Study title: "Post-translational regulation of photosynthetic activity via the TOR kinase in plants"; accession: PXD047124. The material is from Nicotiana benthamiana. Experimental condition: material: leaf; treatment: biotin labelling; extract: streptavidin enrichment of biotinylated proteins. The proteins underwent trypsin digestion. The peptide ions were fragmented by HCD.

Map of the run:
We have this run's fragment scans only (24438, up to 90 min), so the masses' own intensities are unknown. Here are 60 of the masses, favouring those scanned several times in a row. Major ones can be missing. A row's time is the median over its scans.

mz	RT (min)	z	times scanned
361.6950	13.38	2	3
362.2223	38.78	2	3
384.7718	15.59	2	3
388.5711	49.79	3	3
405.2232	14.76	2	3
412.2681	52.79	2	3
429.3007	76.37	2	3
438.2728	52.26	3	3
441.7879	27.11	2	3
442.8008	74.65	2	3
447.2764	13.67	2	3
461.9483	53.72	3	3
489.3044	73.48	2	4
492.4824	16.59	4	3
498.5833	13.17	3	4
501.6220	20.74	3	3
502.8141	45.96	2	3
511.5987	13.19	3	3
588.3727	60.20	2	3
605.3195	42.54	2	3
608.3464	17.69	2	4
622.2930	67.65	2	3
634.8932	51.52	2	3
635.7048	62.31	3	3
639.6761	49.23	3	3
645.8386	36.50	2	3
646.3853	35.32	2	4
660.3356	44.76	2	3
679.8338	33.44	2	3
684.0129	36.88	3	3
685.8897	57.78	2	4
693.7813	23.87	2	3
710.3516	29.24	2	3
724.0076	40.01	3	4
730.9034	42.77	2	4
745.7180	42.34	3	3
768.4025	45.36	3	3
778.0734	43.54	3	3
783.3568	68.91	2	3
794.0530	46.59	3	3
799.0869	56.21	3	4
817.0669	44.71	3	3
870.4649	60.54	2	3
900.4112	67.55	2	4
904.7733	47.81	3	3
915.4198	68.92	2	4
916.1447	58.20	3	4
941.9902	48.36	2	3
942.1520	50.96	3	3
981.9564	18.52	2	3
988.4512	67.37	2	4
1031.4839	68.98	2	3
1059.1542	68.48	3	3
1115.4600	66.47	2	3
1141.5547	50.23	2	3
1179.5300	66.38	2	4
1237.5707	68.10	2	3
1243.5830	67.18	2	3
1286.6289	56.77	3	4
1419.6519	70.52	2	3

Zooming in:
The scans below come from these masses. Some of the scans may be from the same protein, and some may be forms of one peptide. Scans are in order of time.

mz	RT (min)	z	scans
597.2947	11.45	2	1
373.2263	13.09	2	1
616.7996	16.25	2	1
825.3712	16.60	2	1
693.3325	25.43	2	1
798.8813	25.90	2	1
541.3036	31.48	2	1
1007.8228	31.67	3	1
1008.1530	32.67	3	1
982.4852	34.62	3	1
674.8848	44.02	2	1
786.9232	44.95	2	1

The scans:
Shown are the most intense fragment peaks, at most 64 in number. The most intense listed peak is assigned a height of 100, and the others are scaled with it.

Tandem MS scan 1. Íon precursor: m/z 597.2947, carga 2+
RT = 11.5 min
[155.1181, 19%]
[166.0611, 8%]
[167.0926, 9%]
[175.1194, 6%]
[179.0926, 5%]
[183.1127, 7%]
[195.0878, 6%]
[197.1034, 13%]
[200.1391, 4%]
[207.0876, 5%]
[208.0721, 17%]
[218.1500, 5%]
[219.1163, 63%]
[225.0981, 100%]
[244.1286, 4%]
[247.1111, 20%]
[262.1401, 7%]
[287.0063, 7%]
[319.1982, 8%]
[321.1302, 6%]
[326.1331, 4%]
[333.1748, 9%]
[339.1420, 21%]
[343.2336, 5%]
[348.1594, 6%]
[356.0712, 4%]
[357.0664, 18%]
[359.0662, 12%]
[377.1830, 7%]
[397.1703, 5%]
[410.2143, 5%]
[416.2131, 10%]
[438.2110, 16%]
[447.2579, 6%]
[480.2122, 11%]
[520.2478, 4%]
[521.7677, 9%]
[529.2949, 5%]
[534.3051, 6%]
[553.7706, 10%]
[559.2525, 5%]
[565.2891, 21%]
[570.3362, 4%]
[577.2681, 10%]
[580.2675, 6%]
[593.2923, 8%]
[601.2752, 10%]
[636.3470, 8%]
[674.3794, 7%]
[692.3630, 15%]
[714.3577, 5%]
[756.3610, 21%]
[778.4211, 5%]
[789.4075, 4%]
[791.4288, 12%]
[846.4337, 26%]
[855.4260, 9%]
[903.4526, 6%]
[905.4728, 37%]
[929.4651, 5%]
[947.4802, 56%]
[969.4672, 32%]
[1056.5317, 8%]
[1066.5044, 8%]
Matched peaks: 218.1500 is y2 +AK, 319.1982 is y3 +T, 447.2579 is y4 +Q, 674.3794 is y6 +NL, 789.4075 is y7 +D, 846.4337 is y8 +G, 947.4802 is y9 +T, 247.1111 is b2 +M[+15.9949]V, 348.1594 is b3 +T, 200.1391 is y2-18, 929.4651 is y9-18, 183.1127 is b2-64, 219.1163 is a2
Proposed peptide: M[+15.9949]VTGDNLQTAK [confident]

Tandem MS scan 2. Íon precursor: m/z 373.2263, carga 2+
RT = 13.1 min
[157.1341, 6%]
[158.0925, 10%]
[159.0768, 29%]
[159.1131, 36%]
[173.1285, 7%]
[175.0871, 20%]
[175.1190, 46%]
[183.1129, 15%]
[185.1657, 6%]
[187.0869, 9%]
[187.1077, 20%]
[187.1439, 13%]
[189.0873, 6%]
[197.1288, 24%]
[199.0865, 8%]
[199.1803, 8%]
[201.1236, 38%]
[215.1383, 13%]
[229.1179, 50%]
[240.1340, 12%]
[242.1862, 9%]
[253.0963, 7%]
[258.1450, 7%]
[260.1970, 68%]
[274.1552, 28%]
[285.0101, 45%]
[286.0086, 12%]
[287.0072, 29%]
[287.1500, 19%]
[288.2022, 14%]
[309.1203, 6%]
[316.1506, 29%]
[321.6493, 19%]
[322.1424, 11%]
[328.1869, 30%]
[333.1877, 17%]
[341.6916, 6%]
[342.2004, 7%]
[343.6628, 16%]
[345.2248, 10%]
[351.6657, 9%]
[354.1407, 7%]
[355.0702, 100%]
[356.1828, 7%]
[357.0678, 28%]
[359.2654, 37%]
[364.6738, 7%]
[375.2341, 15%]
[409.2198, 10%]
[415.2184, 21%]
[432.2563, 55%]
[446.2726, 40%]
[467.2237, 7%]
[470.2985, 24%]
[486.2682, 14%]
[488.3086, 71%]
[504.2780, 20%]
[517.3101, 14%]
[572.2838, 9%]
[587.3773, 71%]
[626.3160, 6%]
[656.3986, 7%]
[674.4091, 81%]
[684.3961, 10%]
Matched peaks: 260.1970 is y2 +LK, 359.2654 is y3 +V, 488.3086 is y4 +E, 587.3773 is y5 +V, 674.4091 is y6 +S, 159.0768 is b2 +AS, 258.1450 is b3 +V, 242.1862 is y2-18, 470.2985 is y4-18, 656.3986 is y6-18, 240.1340 is b3-18, 316.1506 is int(SVE), 328.1869 is int(VEV), 342.2004 is int(EVL), 415.2184 is int(SVEV)
Proposed peptide: ASVEVLK [confident]

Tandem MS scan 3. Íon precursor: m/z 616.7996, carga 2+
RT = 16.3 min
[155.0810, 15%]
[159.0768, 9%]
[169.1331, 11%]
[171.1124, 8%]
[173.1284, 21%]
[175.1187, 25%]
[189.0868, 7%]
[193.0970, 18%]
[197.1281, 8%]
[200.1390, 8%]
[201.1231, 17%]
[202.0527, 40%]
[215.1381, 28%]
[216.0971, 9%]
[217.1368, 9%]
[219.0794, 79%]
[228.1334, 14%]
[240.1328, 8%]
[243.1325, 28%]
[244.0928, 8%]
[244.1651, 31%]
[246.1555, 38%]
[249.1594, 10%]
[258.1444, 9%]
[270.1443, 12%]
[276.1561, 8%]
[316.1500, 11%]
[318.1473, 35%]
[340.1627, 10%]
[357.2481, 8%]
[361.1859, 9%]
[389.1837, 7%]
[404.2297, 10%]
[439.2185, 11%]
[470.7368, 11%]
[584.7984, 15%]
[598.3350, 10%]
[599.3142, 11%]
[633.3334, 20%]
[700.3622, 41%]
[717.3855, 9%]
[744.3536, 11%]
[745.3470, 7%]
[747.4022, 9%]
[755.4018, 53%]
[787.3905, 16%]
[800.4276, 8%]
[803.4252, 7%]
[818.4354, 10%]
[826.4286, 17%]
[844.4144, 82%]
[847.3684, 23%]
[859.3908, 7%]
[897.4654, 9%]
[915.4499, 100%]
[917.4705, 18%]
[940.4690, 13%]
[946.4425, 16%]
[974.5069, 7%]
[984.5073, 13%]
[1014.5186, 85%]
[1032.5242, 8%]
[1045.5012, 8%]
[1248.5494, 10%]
Matched peaks: 175.1187 is y1 +R, 246.1555 is y2 +A, 361.1859 is y3 +D, 700.3622 is y6 +PLE, 787.3905 is y7 +S, 844.4144 is y8 +G, 915.4499 is y9 +A, 1014.5186 is y10 +V, 219.0794 is b2 +AM[+15.9949], 318.1473 is b3 +V, 389.1837 is b4 +A, 155.0810 is b2-64, 584.7984 is precursor-64(2+), 171.1124 is int(VA), 215.1381 is int(LE-28), 216.0971 is int(AGS), 228.1334 is int(VAG), 243.1325 is int(LE)
Proposed peptide: AM[+15.9949]VAGSPLEDAR [confident]

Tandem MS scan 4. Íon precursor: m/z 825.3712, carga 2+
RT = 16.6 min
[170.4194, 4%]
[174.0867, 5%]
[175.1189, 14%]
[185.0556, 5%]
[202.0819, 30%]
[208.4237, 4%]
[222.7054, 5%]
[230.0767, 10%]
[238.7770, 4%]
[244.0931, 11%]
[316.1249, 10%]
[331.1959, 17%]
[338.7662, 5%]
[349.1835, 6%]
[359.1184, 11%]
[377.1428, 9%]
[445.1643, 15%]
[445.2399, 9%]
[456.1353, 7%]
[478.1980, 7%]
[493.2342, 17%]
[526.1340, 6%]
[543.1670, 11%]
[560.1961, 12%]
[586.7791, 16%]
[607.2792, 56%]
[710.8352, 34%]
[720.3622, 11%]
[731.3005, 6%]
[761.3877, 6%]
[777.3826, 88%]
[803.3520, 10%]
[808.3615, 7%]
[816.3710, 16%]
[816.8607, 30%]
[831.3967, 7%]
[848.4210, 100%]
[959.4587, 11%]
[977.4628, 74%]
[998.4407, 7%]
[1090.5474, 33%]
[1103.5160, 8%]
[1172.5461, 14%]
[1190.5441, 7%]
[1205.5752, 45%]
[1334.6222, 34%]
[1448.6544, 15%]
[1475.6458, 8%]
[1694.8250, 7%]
Matched peaks: 175.1189 is y1 +R, 349.1835 is y3 +SS, 493.2342 is y5 +GS, 607.2792 is y6 +N, 720.3622 is y7 +I, 777.3826 is y8 +G, 848.4210 is y9 +A, 977.4628 is y10 +E, 1090.5474 is y11 +L, 1205.5752 is y12 +D, 1334.6222 is y13 +E, 1448.6544 is y14 +N, 202.0819 is b2 +NS, 316.1249 is b3 +N, 445.1643 is b4 +E, 560.1961 is b5 +D, 831.3967 is y9-17, 959.4587 is y10-18, 185.0556 is b2-17, 543.1670 is b5-17, 174.0867 is a2, 816.3710 is precursor-18(2+), 816.8607 is precursor-17(2+), 244.0931 is int(NE), 359.1184 is int(NED)
Proposed peptide: NSNEDLEAGINGSSSR [confident]

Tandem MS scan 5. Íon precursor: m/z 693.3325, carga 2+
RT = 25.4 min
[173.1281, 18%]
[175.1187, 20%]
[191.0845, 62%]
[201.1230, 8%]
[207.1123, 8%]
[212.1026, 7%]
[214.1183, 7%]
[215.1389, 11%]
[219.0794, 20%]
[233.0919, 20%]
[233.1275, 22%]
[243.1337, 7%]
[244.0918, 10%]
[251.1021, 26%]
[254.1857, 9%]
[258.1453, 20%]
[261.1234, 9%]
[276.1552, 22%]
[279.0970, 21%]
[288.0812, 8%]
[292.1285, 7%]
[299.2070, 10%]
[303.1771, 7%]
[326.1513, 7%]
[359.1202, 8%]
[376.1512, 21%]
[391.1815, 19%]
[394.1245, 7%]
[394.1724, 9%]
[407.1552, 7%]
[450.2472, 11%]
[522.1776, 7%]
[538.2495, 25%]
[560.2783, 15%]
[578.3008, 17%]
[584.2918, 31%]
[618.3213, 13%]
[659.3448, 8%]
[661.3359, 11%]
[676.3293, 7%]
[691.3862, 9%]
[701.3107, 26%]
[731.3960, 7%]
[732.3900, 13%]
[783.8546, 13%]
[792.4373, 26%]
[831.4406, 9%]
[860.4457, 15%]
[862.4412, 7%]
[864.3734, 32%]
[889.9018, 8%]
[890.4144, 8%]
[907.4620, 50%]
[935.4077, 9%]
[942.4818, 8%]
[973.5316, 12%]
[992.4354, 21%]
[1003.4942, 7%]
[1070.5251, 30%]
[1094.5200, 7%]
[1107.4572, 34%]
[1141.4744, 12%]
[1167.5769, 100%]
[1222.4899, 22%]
Matched peaks: 175.1187 is y1 +R, 303.1771 is y2 +Q, 450.2472 is y3 +F, 578.3008 is y4 +Q, 691.3862 is y5 +I, 792.4373 is y6 +T, 907.4620 is y7 +D, 1070.5251 is y8 +Y, 1167.5769 is y9 +P, 584.2918 is y9(2+), 219.0794 is b2 +M[+15.9949]A, 191.0845 is a2, 376.1512 is int(PYD)
Proposed peptide: M[+15.9949]APYDTIQFQR [confident]

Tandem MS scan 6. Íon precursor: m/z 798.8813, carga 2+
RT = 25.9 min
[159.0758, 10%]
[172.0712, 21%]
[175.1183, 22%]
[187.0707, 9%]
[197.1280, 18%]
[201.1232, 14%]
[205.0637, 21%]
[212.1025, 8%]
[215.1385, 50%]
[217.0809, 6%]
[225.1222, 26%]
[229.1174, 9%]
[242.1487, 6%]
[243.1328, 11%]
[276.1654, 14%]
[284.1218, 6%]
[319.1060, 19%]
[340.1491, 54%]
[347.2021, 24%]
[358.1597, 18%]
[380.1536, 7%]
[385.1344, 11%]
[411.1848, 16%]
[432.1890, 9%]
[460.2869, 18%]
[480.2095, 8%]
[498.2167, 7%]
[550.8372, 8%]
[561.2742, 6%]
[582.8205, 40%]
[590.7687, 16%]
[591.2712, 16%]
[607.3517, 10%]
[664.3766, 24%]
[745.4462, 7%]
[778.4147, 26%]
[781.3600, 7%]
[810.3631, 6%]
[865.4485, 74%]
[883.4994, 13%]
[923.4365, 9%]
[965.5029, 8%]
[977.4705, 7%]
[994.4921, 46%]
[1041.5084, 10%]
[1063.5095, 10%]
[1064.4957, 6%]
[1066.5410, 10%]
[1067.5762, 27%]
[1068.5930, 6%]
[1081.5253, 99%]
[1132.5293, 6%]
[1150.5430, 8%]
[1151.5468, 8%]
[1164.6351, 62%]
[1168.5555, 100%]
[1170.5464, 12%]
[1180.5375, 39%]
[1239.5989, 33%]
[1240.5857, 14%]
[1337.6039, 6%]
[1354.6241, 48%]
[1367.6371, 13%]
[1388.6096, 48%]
Matched peaks: 175.1183 is y1 +R, 276.1654 is y2 +T, 347.2021 is y3 +A, 460.2869 is y4 +L, 607.3517 is y5 +F, 664.3766 is y6 +G, 778.4147 is y7 +N, 865.4485 is y8 +S, 994.4921 is y9 +E, 1081.5253 is y10 +S, 1168.5555 is y11 +S, 1239.5989 is y12 +A, 1354.6241 is y13 +D, 243.1328 is b2 +EL, 358.1597 is b3 +D, 977.4705 is y9-17, 1063.5095 is y10-18, 1064.4957 is y10-17, 1150.5430 is y11-18, 1337.6039 is y13-17, 225.1222 is b2-18, 340.1491 is b3-18, 411.1848 is b4-18, 498.2167 is b5-18, 215.1385 is a2, 159.0758 is int(AS), 172.0712 is int(NG), 187.0707 is int(DA), 201.1232 is int(LD-28), 217.0809 is int(SE), 229.1174 is int(LD), 1151.5468 is y11-18 13C
Proposed peptide: ELDASSESNGFLATR [confident]

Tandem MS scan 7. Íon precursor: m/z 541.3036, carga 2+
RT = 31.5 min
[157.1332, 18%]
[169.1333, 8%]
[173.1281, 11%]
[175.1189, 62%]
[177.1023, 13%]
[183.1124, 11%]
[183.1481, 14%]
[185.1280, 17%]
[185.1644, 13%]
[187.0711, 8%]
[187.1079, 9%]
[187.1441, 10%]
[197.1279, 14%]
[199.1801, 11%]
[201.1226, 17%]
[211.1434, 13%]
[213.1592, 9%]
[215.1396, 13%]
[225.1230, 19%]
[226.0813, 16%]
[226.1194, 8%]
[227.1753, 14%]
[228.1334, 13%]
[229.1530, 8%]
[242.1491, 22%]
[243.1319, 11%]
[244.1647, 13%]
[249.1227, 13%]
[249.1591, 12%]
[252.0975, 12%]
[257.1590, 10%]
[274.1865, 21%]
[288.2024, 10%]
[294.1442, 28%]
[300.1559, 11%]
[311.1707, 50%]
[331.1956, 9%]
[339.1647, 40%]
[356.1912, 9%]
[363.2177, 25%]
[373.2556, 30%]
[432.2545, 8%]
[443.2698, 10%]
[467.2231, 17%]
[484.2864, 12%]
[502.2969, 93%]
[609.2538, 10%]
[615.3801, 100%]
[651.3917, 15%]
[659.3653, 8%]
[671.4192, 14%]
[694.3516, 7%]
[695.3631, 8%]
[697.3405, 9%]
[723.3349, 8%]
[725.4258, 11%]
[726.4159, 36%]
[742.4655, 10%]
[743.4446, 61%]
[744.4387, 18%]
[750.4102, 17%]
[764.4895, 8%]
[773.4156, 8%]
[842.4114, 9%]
Matched peaks: 175.1189 is y1 +R, 274.1865 is y2 +V, 373.2556 is y3 +V, 502.2969 is y4 +E, 615.3801 is y5 +I, 743.4446 is y6 +Q, 226.0813 is b2 +[-17.0265]-QN, 339.1647 is b3 +I, 467.2231 is b4 +Q, 257.1590 is y2-17, 484.2864 is y4-18, 725.4258 is y6-18, 726.4159 is y6-17, 363.2177 is y6-18(2+), 311.1707 is a3, 215.1396 is int(IE-28), 225.1230 is int(IE-18), 228.1334 is int(NI), 242.1491 is int(IQ), 243.1319 is int(IE), 356.1912 is int(NIQ)
Proposed peptide: [-17.0265]-QNIQIEVVR [confident]

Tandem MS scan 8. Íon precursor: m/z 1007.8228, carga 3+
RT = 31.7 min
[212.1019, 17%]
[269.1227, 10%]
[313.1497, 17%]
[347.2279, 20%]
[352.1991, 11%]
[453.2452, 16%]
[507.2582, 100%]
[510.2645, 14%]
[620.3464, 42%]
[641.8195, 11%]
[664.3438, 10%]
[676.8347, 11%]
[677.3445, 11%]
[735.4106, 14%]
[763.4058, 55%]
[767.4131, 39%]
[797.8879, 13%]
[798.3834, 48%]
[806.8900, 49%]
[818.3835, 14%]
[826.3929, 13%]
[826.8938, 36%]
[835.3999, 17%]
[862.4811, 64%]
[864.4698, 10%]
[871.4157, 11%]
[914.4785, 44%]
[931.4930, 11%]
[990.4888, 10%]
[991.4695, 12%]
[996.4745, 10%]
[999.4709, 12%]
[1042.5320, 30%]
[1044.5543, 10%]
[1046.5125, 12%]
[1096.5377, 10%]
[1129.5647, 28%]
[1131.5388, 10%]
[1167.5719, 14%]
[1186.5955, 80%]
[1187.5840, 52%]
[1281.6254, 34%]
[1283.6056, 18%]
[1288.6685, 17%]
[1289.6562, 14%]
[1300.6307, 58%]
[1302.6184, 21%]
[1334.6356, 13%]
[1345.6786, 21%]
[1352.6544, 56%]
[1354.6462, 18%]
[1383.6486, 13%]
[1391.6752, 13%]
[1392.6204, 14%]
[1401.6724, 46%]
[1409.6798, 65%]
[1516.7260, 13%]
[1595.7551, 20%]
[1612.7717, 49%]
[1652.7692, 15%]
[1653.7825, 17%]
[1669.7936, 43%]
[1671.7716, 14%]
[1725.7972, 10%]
Matched peaks: 347.2279 is y3 +TVK, 507.2582 is y4 +C[+57.0215], 620.3464 is y5 +I, 767.4131 is y6 +F, 914.4785 is y7 +F, 1042.5320 is y8 +Q, 1129.5647 is y9 +S, 1186.5955 is y10 +G, 1300.6307 is y11 +N, 1401.6724 is y12 +T, 1612.7717 is y14 +PN, 806.8900 is y14(2+), 1669.7936 is y15 +G, 835.3999 is y15(2+), 352.1991 is b3 +LTH, 453.2452 is b4 +T, 510.2645 is b5 +G, 664.3438 is b7 +PG, 763.4058 is b8 +V, 862.4811 is b9 +V, 1096.5377 is b11 +SM[+15.9949], 1167.5719 is b12 +A, 1281.6254 is b13 +N, 1352.6544 is b14 +A, 676.8347 is b14(2+), 1409.6798 is b15 +G, 1283.6056 is y11-17, 641.8195 is y11-18(2+), 1383.6486 is y12-18, 1595.7551 is y14-17, 797.8879 is y14-18(2+), 798.3834 is y14-17(2+), 1652.7692 is y15-17, 826.3929 is y15-18(2+), 826.8938 is y15-17(2+), 931.4930 is b10-18, 1288.6685 is b14-64, 1334.6356 is b14-18, 1345.6786 is b15-64, 1391.6752 is b15-18, 735.4106 is a8, 212.1019 is int(PN), 269.1227 is int(GPN), 313.1497 is int(PNT), 1653.7825 is y15-17 13C
Proposed peptide: LTHTGPGVVSM[+15.9949]ANAGPNTNGSQFFIC[+57.0215]TVK [confident]

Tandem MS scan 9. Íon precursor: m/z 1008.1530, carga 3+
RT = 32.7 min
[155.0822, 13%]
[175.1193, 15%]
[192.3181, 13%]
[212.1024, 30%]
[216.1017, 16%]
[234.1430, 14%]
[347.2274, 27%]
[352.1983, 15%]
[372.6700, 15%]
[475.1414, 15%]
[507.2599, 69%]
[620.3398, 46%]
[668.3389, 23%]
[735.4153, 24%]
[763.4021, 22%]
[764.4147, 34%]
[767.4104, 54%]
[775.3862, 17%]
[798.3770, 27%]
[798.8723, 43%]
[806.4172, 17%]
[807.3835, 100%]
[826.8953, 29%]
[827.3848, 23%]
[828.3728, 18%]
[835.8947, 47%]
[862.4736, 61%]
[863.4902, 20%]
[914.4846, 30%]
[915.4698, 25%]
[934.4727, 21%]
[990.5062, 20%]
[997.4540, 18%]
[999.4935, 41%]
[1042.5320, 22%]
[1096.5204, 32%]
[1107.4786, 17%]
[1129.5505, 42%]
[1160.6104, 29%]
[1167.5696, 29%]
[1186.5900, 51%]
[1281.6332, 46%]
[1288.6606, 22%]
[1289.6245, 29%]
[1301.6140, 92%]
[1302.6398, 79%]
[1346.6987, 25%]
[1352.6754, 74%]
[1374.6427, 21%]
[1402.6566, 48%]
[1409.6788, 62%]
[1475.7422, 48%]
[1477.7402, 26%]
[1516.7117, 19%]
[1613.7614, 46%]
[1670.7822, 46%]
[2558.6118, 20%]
Against scan 8, this peptide measures about 0.99 Da heavier. Recurring here: scan 8's y3, y4, y5, y6, y7, y8, y9 and y10. Shifted by that mass, divided by the ion's charge: that scan's y11 to 1301.6140, y12 to 1402.6566, y14 to 1613.7614, y14(2+) to 807.3835, y15 to 1670.7822.
Matched peaks: 347.2274 is y3 +TVK, 507.2599 is y4 +C[+57.0215], 620.3398 is y5 +I, 767.4104 is y6 +F, 914.4846 is y7 +F, 1042.5320 is y8 +Q, 1129.5505 is y9 +S, 1186.5900 is y10 +G, 1301.6140 is y11 +N[+0.9840], 1402.6566 is y12 +T, 1516.7117 is y13 +N, 1613.7614 is y14 +P, 807.3835 is y14(2+), 1670.7822 is y15 +G, 835.8947 is y15(2+), 352.1983 is b3 +LTH, 763.4021 is b8, 862.4736 is b9 +V, 1167.5696 is b12 +SM[+15.9949]A, 1281.6332 is b13 +N, 1352.6754 is b14 +A, 1409.6788 is b15 +G, 798.3770 is y14-18(2+), 798.8723 is y14-17(2+), 826.8953 is y15-18(2+), 827.3848 is y15-17(2+), 1288.6606 is b14-64, 735.4153 is a8, 155.0822 is int(GP), 212.1024 is int(PN)
Proposed peptide: LTHTGPGVVSM[+15.9949]ANAGPNTN[+0.9840]GSQFFIC[+57.0215]TVK [confident]

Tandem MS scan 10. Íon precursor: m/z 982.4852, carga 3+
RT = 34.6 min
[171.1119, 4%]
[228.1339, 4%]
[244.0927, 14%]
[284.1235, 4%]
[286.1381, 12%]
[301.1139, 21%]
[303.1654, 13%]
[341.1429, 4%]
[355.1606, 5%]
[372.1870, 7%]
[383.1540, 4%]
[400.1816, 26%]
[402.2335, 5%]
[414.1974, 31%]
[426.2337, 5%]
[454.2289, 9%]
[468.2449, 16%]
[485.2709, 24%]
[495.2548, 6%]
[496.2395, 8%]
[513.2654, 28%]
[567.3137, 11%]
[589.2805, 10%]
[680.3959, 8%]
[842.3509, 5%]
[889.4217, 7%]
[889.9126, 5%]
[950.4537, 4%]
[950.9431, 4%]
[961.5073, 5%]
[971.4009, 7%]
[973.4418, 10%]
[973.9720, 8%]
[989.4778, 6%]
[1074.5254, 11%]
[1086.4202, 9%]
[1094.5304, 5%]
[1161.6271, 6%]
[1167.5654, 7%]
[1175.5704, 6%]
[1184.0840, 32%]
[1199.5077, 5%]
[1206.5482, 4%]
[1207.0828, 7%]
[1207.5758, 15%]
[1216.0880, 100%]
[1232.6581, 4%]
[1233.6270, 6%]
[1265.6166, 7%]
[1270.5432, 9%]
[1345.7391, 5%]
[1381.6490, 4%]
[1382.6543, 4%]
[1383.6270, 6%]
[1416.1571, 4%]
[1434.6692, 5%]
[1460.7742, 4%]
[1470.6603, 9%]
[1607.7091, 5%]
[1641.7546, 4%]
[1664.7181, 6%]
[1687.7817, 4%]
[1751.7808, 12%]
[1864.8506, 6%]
Matched peaks: 842.3509 is y8, 971.4009 is y9 +E, 1086.4202 is y10 +D, 1199.5077 is y11 +I, 1270.5432 is y12 +A, 1383.6270 is y13 +L, 1470.6603 is y14 +S, 1607.7091 is y15 +H, 1664.7181 is y16 +G, 1751.7808 is y17 +S, 1864.8506 is y18 +I, 989.4778 is y19(2+) +L, 1074.5254 is y21(2+) +GI, 1167.5654 is y23(2+) +AD, 1216.0880 is y24(2+) +P, 1265.6166 is y25(2+) +V, 171.1119 is b2 +IG, 286.1381 is b3 +D, 414.1974 is b4 +Q, 513.2654 is b5 +V, 1206.5482 is y12-64, 1687.7817 is y17-64, 1184.0840 is y24-64(2+), 1207.0828 is y24-18(2+), 1207.5758 is y24-17(2+), 495.2548 is b5-18, 496.2395 is b5-17, 485.2709 is a5, 228.1339 is int(QV), 244.0927 is int(DQ), 284.1235 is int(PAD), 301.1139 is int(GDQ), 341.1429 is int(PADG), 400.1816 is int(GDQV), 454.2289 is int(PADGI), 567.3137 is int(PADGIL)
Proposed peptide: IGDQVPADGILISGHSLAIDESSM[+15.9949]TGESK at M+2 [confident]

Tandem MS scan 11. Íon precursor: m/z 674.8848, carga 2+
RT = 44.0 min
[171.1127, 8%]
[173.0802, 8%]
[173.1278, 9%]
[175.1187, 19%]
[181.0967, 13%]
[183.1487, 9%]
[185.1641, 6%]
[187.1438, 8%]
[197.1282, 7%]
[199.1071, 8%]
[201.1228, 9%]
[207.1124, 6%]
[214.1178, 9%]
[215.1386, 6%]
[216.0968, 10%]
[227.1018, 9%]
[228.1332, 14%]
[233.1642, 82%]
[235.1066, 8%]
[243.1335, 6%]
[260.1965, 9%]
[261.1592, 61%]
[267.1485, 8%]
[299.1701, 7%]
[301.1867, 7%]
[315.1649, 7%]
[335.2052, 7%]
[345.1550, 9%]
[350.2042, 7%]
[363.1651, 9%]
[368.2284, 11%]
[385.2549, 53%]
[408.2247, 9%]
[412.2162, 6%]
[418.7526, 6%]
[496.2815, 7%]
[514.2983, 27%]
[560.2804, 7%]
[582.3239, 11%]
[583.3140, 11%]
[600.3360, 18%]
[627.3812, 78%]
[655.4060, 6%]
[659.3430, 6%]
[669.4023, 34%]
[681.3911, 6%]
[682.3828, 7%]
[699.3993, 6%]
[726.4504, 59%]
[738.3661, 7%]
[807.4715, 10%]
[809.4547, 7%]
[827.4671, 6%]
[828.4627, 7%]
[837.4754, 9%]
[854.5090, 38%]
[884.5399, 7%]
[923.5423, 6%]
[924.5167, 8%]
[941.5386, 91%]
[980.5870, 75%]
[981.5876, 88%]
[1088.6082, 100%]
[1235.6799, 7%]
Matched peaks: 175.1187 is y1 +R, 385.2549 is y3 +PL, 514.2983 is y4 +E, 627.3812 is y5 +L, 726.4504 is y6 +V, 854.5090 is y7 +Q, 941.5386 is y8 +S, 1088.6082 is y9 +F, 1235.6799 is y10 +F, 261.1592 is b2 +LF, 408.2247 is b3 +F, 368.2284 is y3-17, 496.2815 is y4-18, 837.4754 is y7-17, 418.7526 is y7-18(2+), 924.5167 is y8-17, 233.1642 is a2, 199.1071 is int(EP-28), 207.1124 is int(FS-28), 215.1386 is int(LE-28), 216.0968 is int(SQ), 227.1018 is int(EP), 228.1332 is int(QV), 235.1066 is int(FS), 243.1335 is int(LE), 315.1649 is int(SQV), 345.1550 is int(FSQ-18), 363.1651 is int(FSQ)
Proposed peptide: LFFSQVLEPLR [confident]
Another precursor seems to contribute: QTTVVAVQLVPTLPAINVR, charge 3, m/z 673.74; its peaks: 600.3360 is b6, 669.4023 is y6, 699.3993 is b7, 980.5870 is y9

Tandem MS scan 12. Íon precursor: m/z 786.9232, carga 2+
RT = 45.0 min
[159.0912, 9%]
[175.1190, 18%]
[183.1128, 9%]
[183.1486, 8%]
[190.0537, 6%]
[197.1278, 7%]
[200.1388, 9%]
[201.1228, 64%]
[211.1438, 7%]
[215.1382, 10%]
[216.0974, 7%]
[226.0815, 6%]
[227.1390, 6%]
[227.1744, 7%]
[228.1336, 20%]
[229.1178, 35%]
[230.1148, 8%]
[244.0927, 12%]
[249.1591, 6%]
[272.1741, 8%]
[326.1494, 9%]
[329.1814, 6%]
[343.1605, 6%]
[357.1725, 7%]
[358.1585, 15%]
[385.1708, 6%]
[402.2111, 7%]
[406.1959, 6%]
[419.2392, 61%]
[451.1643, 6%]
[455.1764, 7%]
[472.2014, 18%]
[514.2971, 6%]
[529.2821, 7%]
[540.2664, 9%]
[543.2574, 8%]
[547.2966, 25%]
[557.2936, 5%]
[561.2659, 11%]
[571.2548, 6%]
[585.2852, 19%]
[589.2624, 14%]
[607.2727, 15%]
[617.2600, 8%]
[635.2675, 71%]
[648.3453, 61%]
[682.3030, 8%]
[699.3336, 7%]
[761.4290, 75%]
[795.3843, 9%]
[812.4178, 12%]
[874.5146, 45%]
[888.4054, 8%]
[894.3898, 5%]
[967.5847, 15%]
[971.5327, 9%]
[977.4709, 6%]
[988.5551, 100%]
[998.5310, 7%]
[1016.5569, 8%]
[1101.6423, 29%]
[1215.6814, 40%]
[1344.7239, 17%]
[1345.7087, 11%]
Matched peaks: 175.1190 is y1 +R, 419.2392 is y3 +PF, 547.2966 is y4 +Q, 648.3453 is y5 +T, 761.4290 is y6 +L, 874.5146 is y7 +L, 988.5551 is y8 +N, 1101.6423 is y9 +L, 1215.6814 is y10 +N, 1344.7239 is y11 +E, 229.1178 is b2 +DL, 358.1585 is b3 +E, 472.2014 is b4 +N, 585.2852 is b5 +L, 699.3336 is b6 +N, 812.4178 is b7 +L, 402.2111 is y3-17, 971.5327 is y8-17, 455.1764 is b4-17, 682.3030 is b6-17, 795.3843 is b7-17, 201.1228 is a2, 557.2936 is a5, 197.1278 is int(LT-18), 200.1388 is int(NL-28), 215.1382 is int(LT), 216.0974 is int(EN-28), 226.0815 is int(EN-18), 227.1744 is int(LL), 228.1336 is int(NL), 230.1148 is int(TQ), 244.0927 is int(EN)
Proposed peptide: DLENLNLLTQPFR [confident]

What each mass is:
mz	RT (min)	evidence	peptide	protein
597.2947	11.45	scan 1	M[+15.9949]VTGDNLQTAK	Calcium-transporting ATPase (A0A1U7UM27)
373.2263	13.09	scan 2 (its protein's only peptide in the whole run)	ASVEVLK	Uncharacterized protein LOC104244149 isoform X1 (A0A1U7Y752) (rests on one peptide)
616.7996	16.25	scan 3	AM[+15.9949]VAGSPLEDAR	Endophilin-A3 (A0A1U7XN65)
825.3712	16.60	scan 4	NSNEDLEAGINGSSSR	Calcium-transporting ATPase (A0A1U7UM27)
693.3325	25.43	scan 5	M[+15.9949]APYDTIQFQR	Vacuole membrane protein 1 (A0A1U7YQ42)
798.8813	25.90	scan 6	ELDASSESNGFLATR	Vacuole membrane protein 1 (A0A1U7YQ42)
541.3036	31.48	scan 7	[-17.0265]-QNIQIEVVR	Calcium-transporting ATPase (A0A1U7UM27)
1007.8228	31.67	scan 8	LTHTGPGVVSM[+15.9949]ANAGPNTNGSQFFIC[+57.0215]TVK	Peptidyl-prolyl cis-trans isomerase (A0A1S4AWT3)
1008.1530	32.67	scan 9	LTHTGPGVVSM[+15.9949]ANAGPNTN[+0.9840]GSQFFIC[+57.0215]TVK	Peptidyl-prolyl cis-trans isomerase (A0A1S4AWT3)
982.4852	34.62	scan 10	IGDQVPADGILISGHSLAIDESSM[+15.9949]TGESK at M+2	Calcium-transporting ATPase (A0A1U7UM27)
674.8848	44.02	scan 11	LFFSQVLEPLR	Endophilin-A3 (A0A1U7XN65)
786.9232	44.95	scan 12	DLENLNLLTQPFR	Vacuole membrane protein 1 (A0A1U7YQ42)

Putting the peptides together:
- Scans 1, 4, 7 and 10: 4 peptides of Calcium-transporting ATPase (LOC104210132, A0A1U7UM27, Nicotiana sylvestris). These scans cover residues 17-32, 268-276, 298-326 and 721-731 of its 1087 residues.
- Scans 3 and 11: 2 peptides of Endophilin-A3 (LOC104236208, A0A1U7XN65, Nicotiana sylvestris). These scans cover residues 129-151 of its 353 residues.
- Scans 5, 6 and 12: 3 peptides of Vacuole membrane protein 1 (LOC104246780, A0A1U7YQ42, Nicotiana sylvestris). These scans cover residues 34-46, 153-163 and 234-248 of its 424 residues.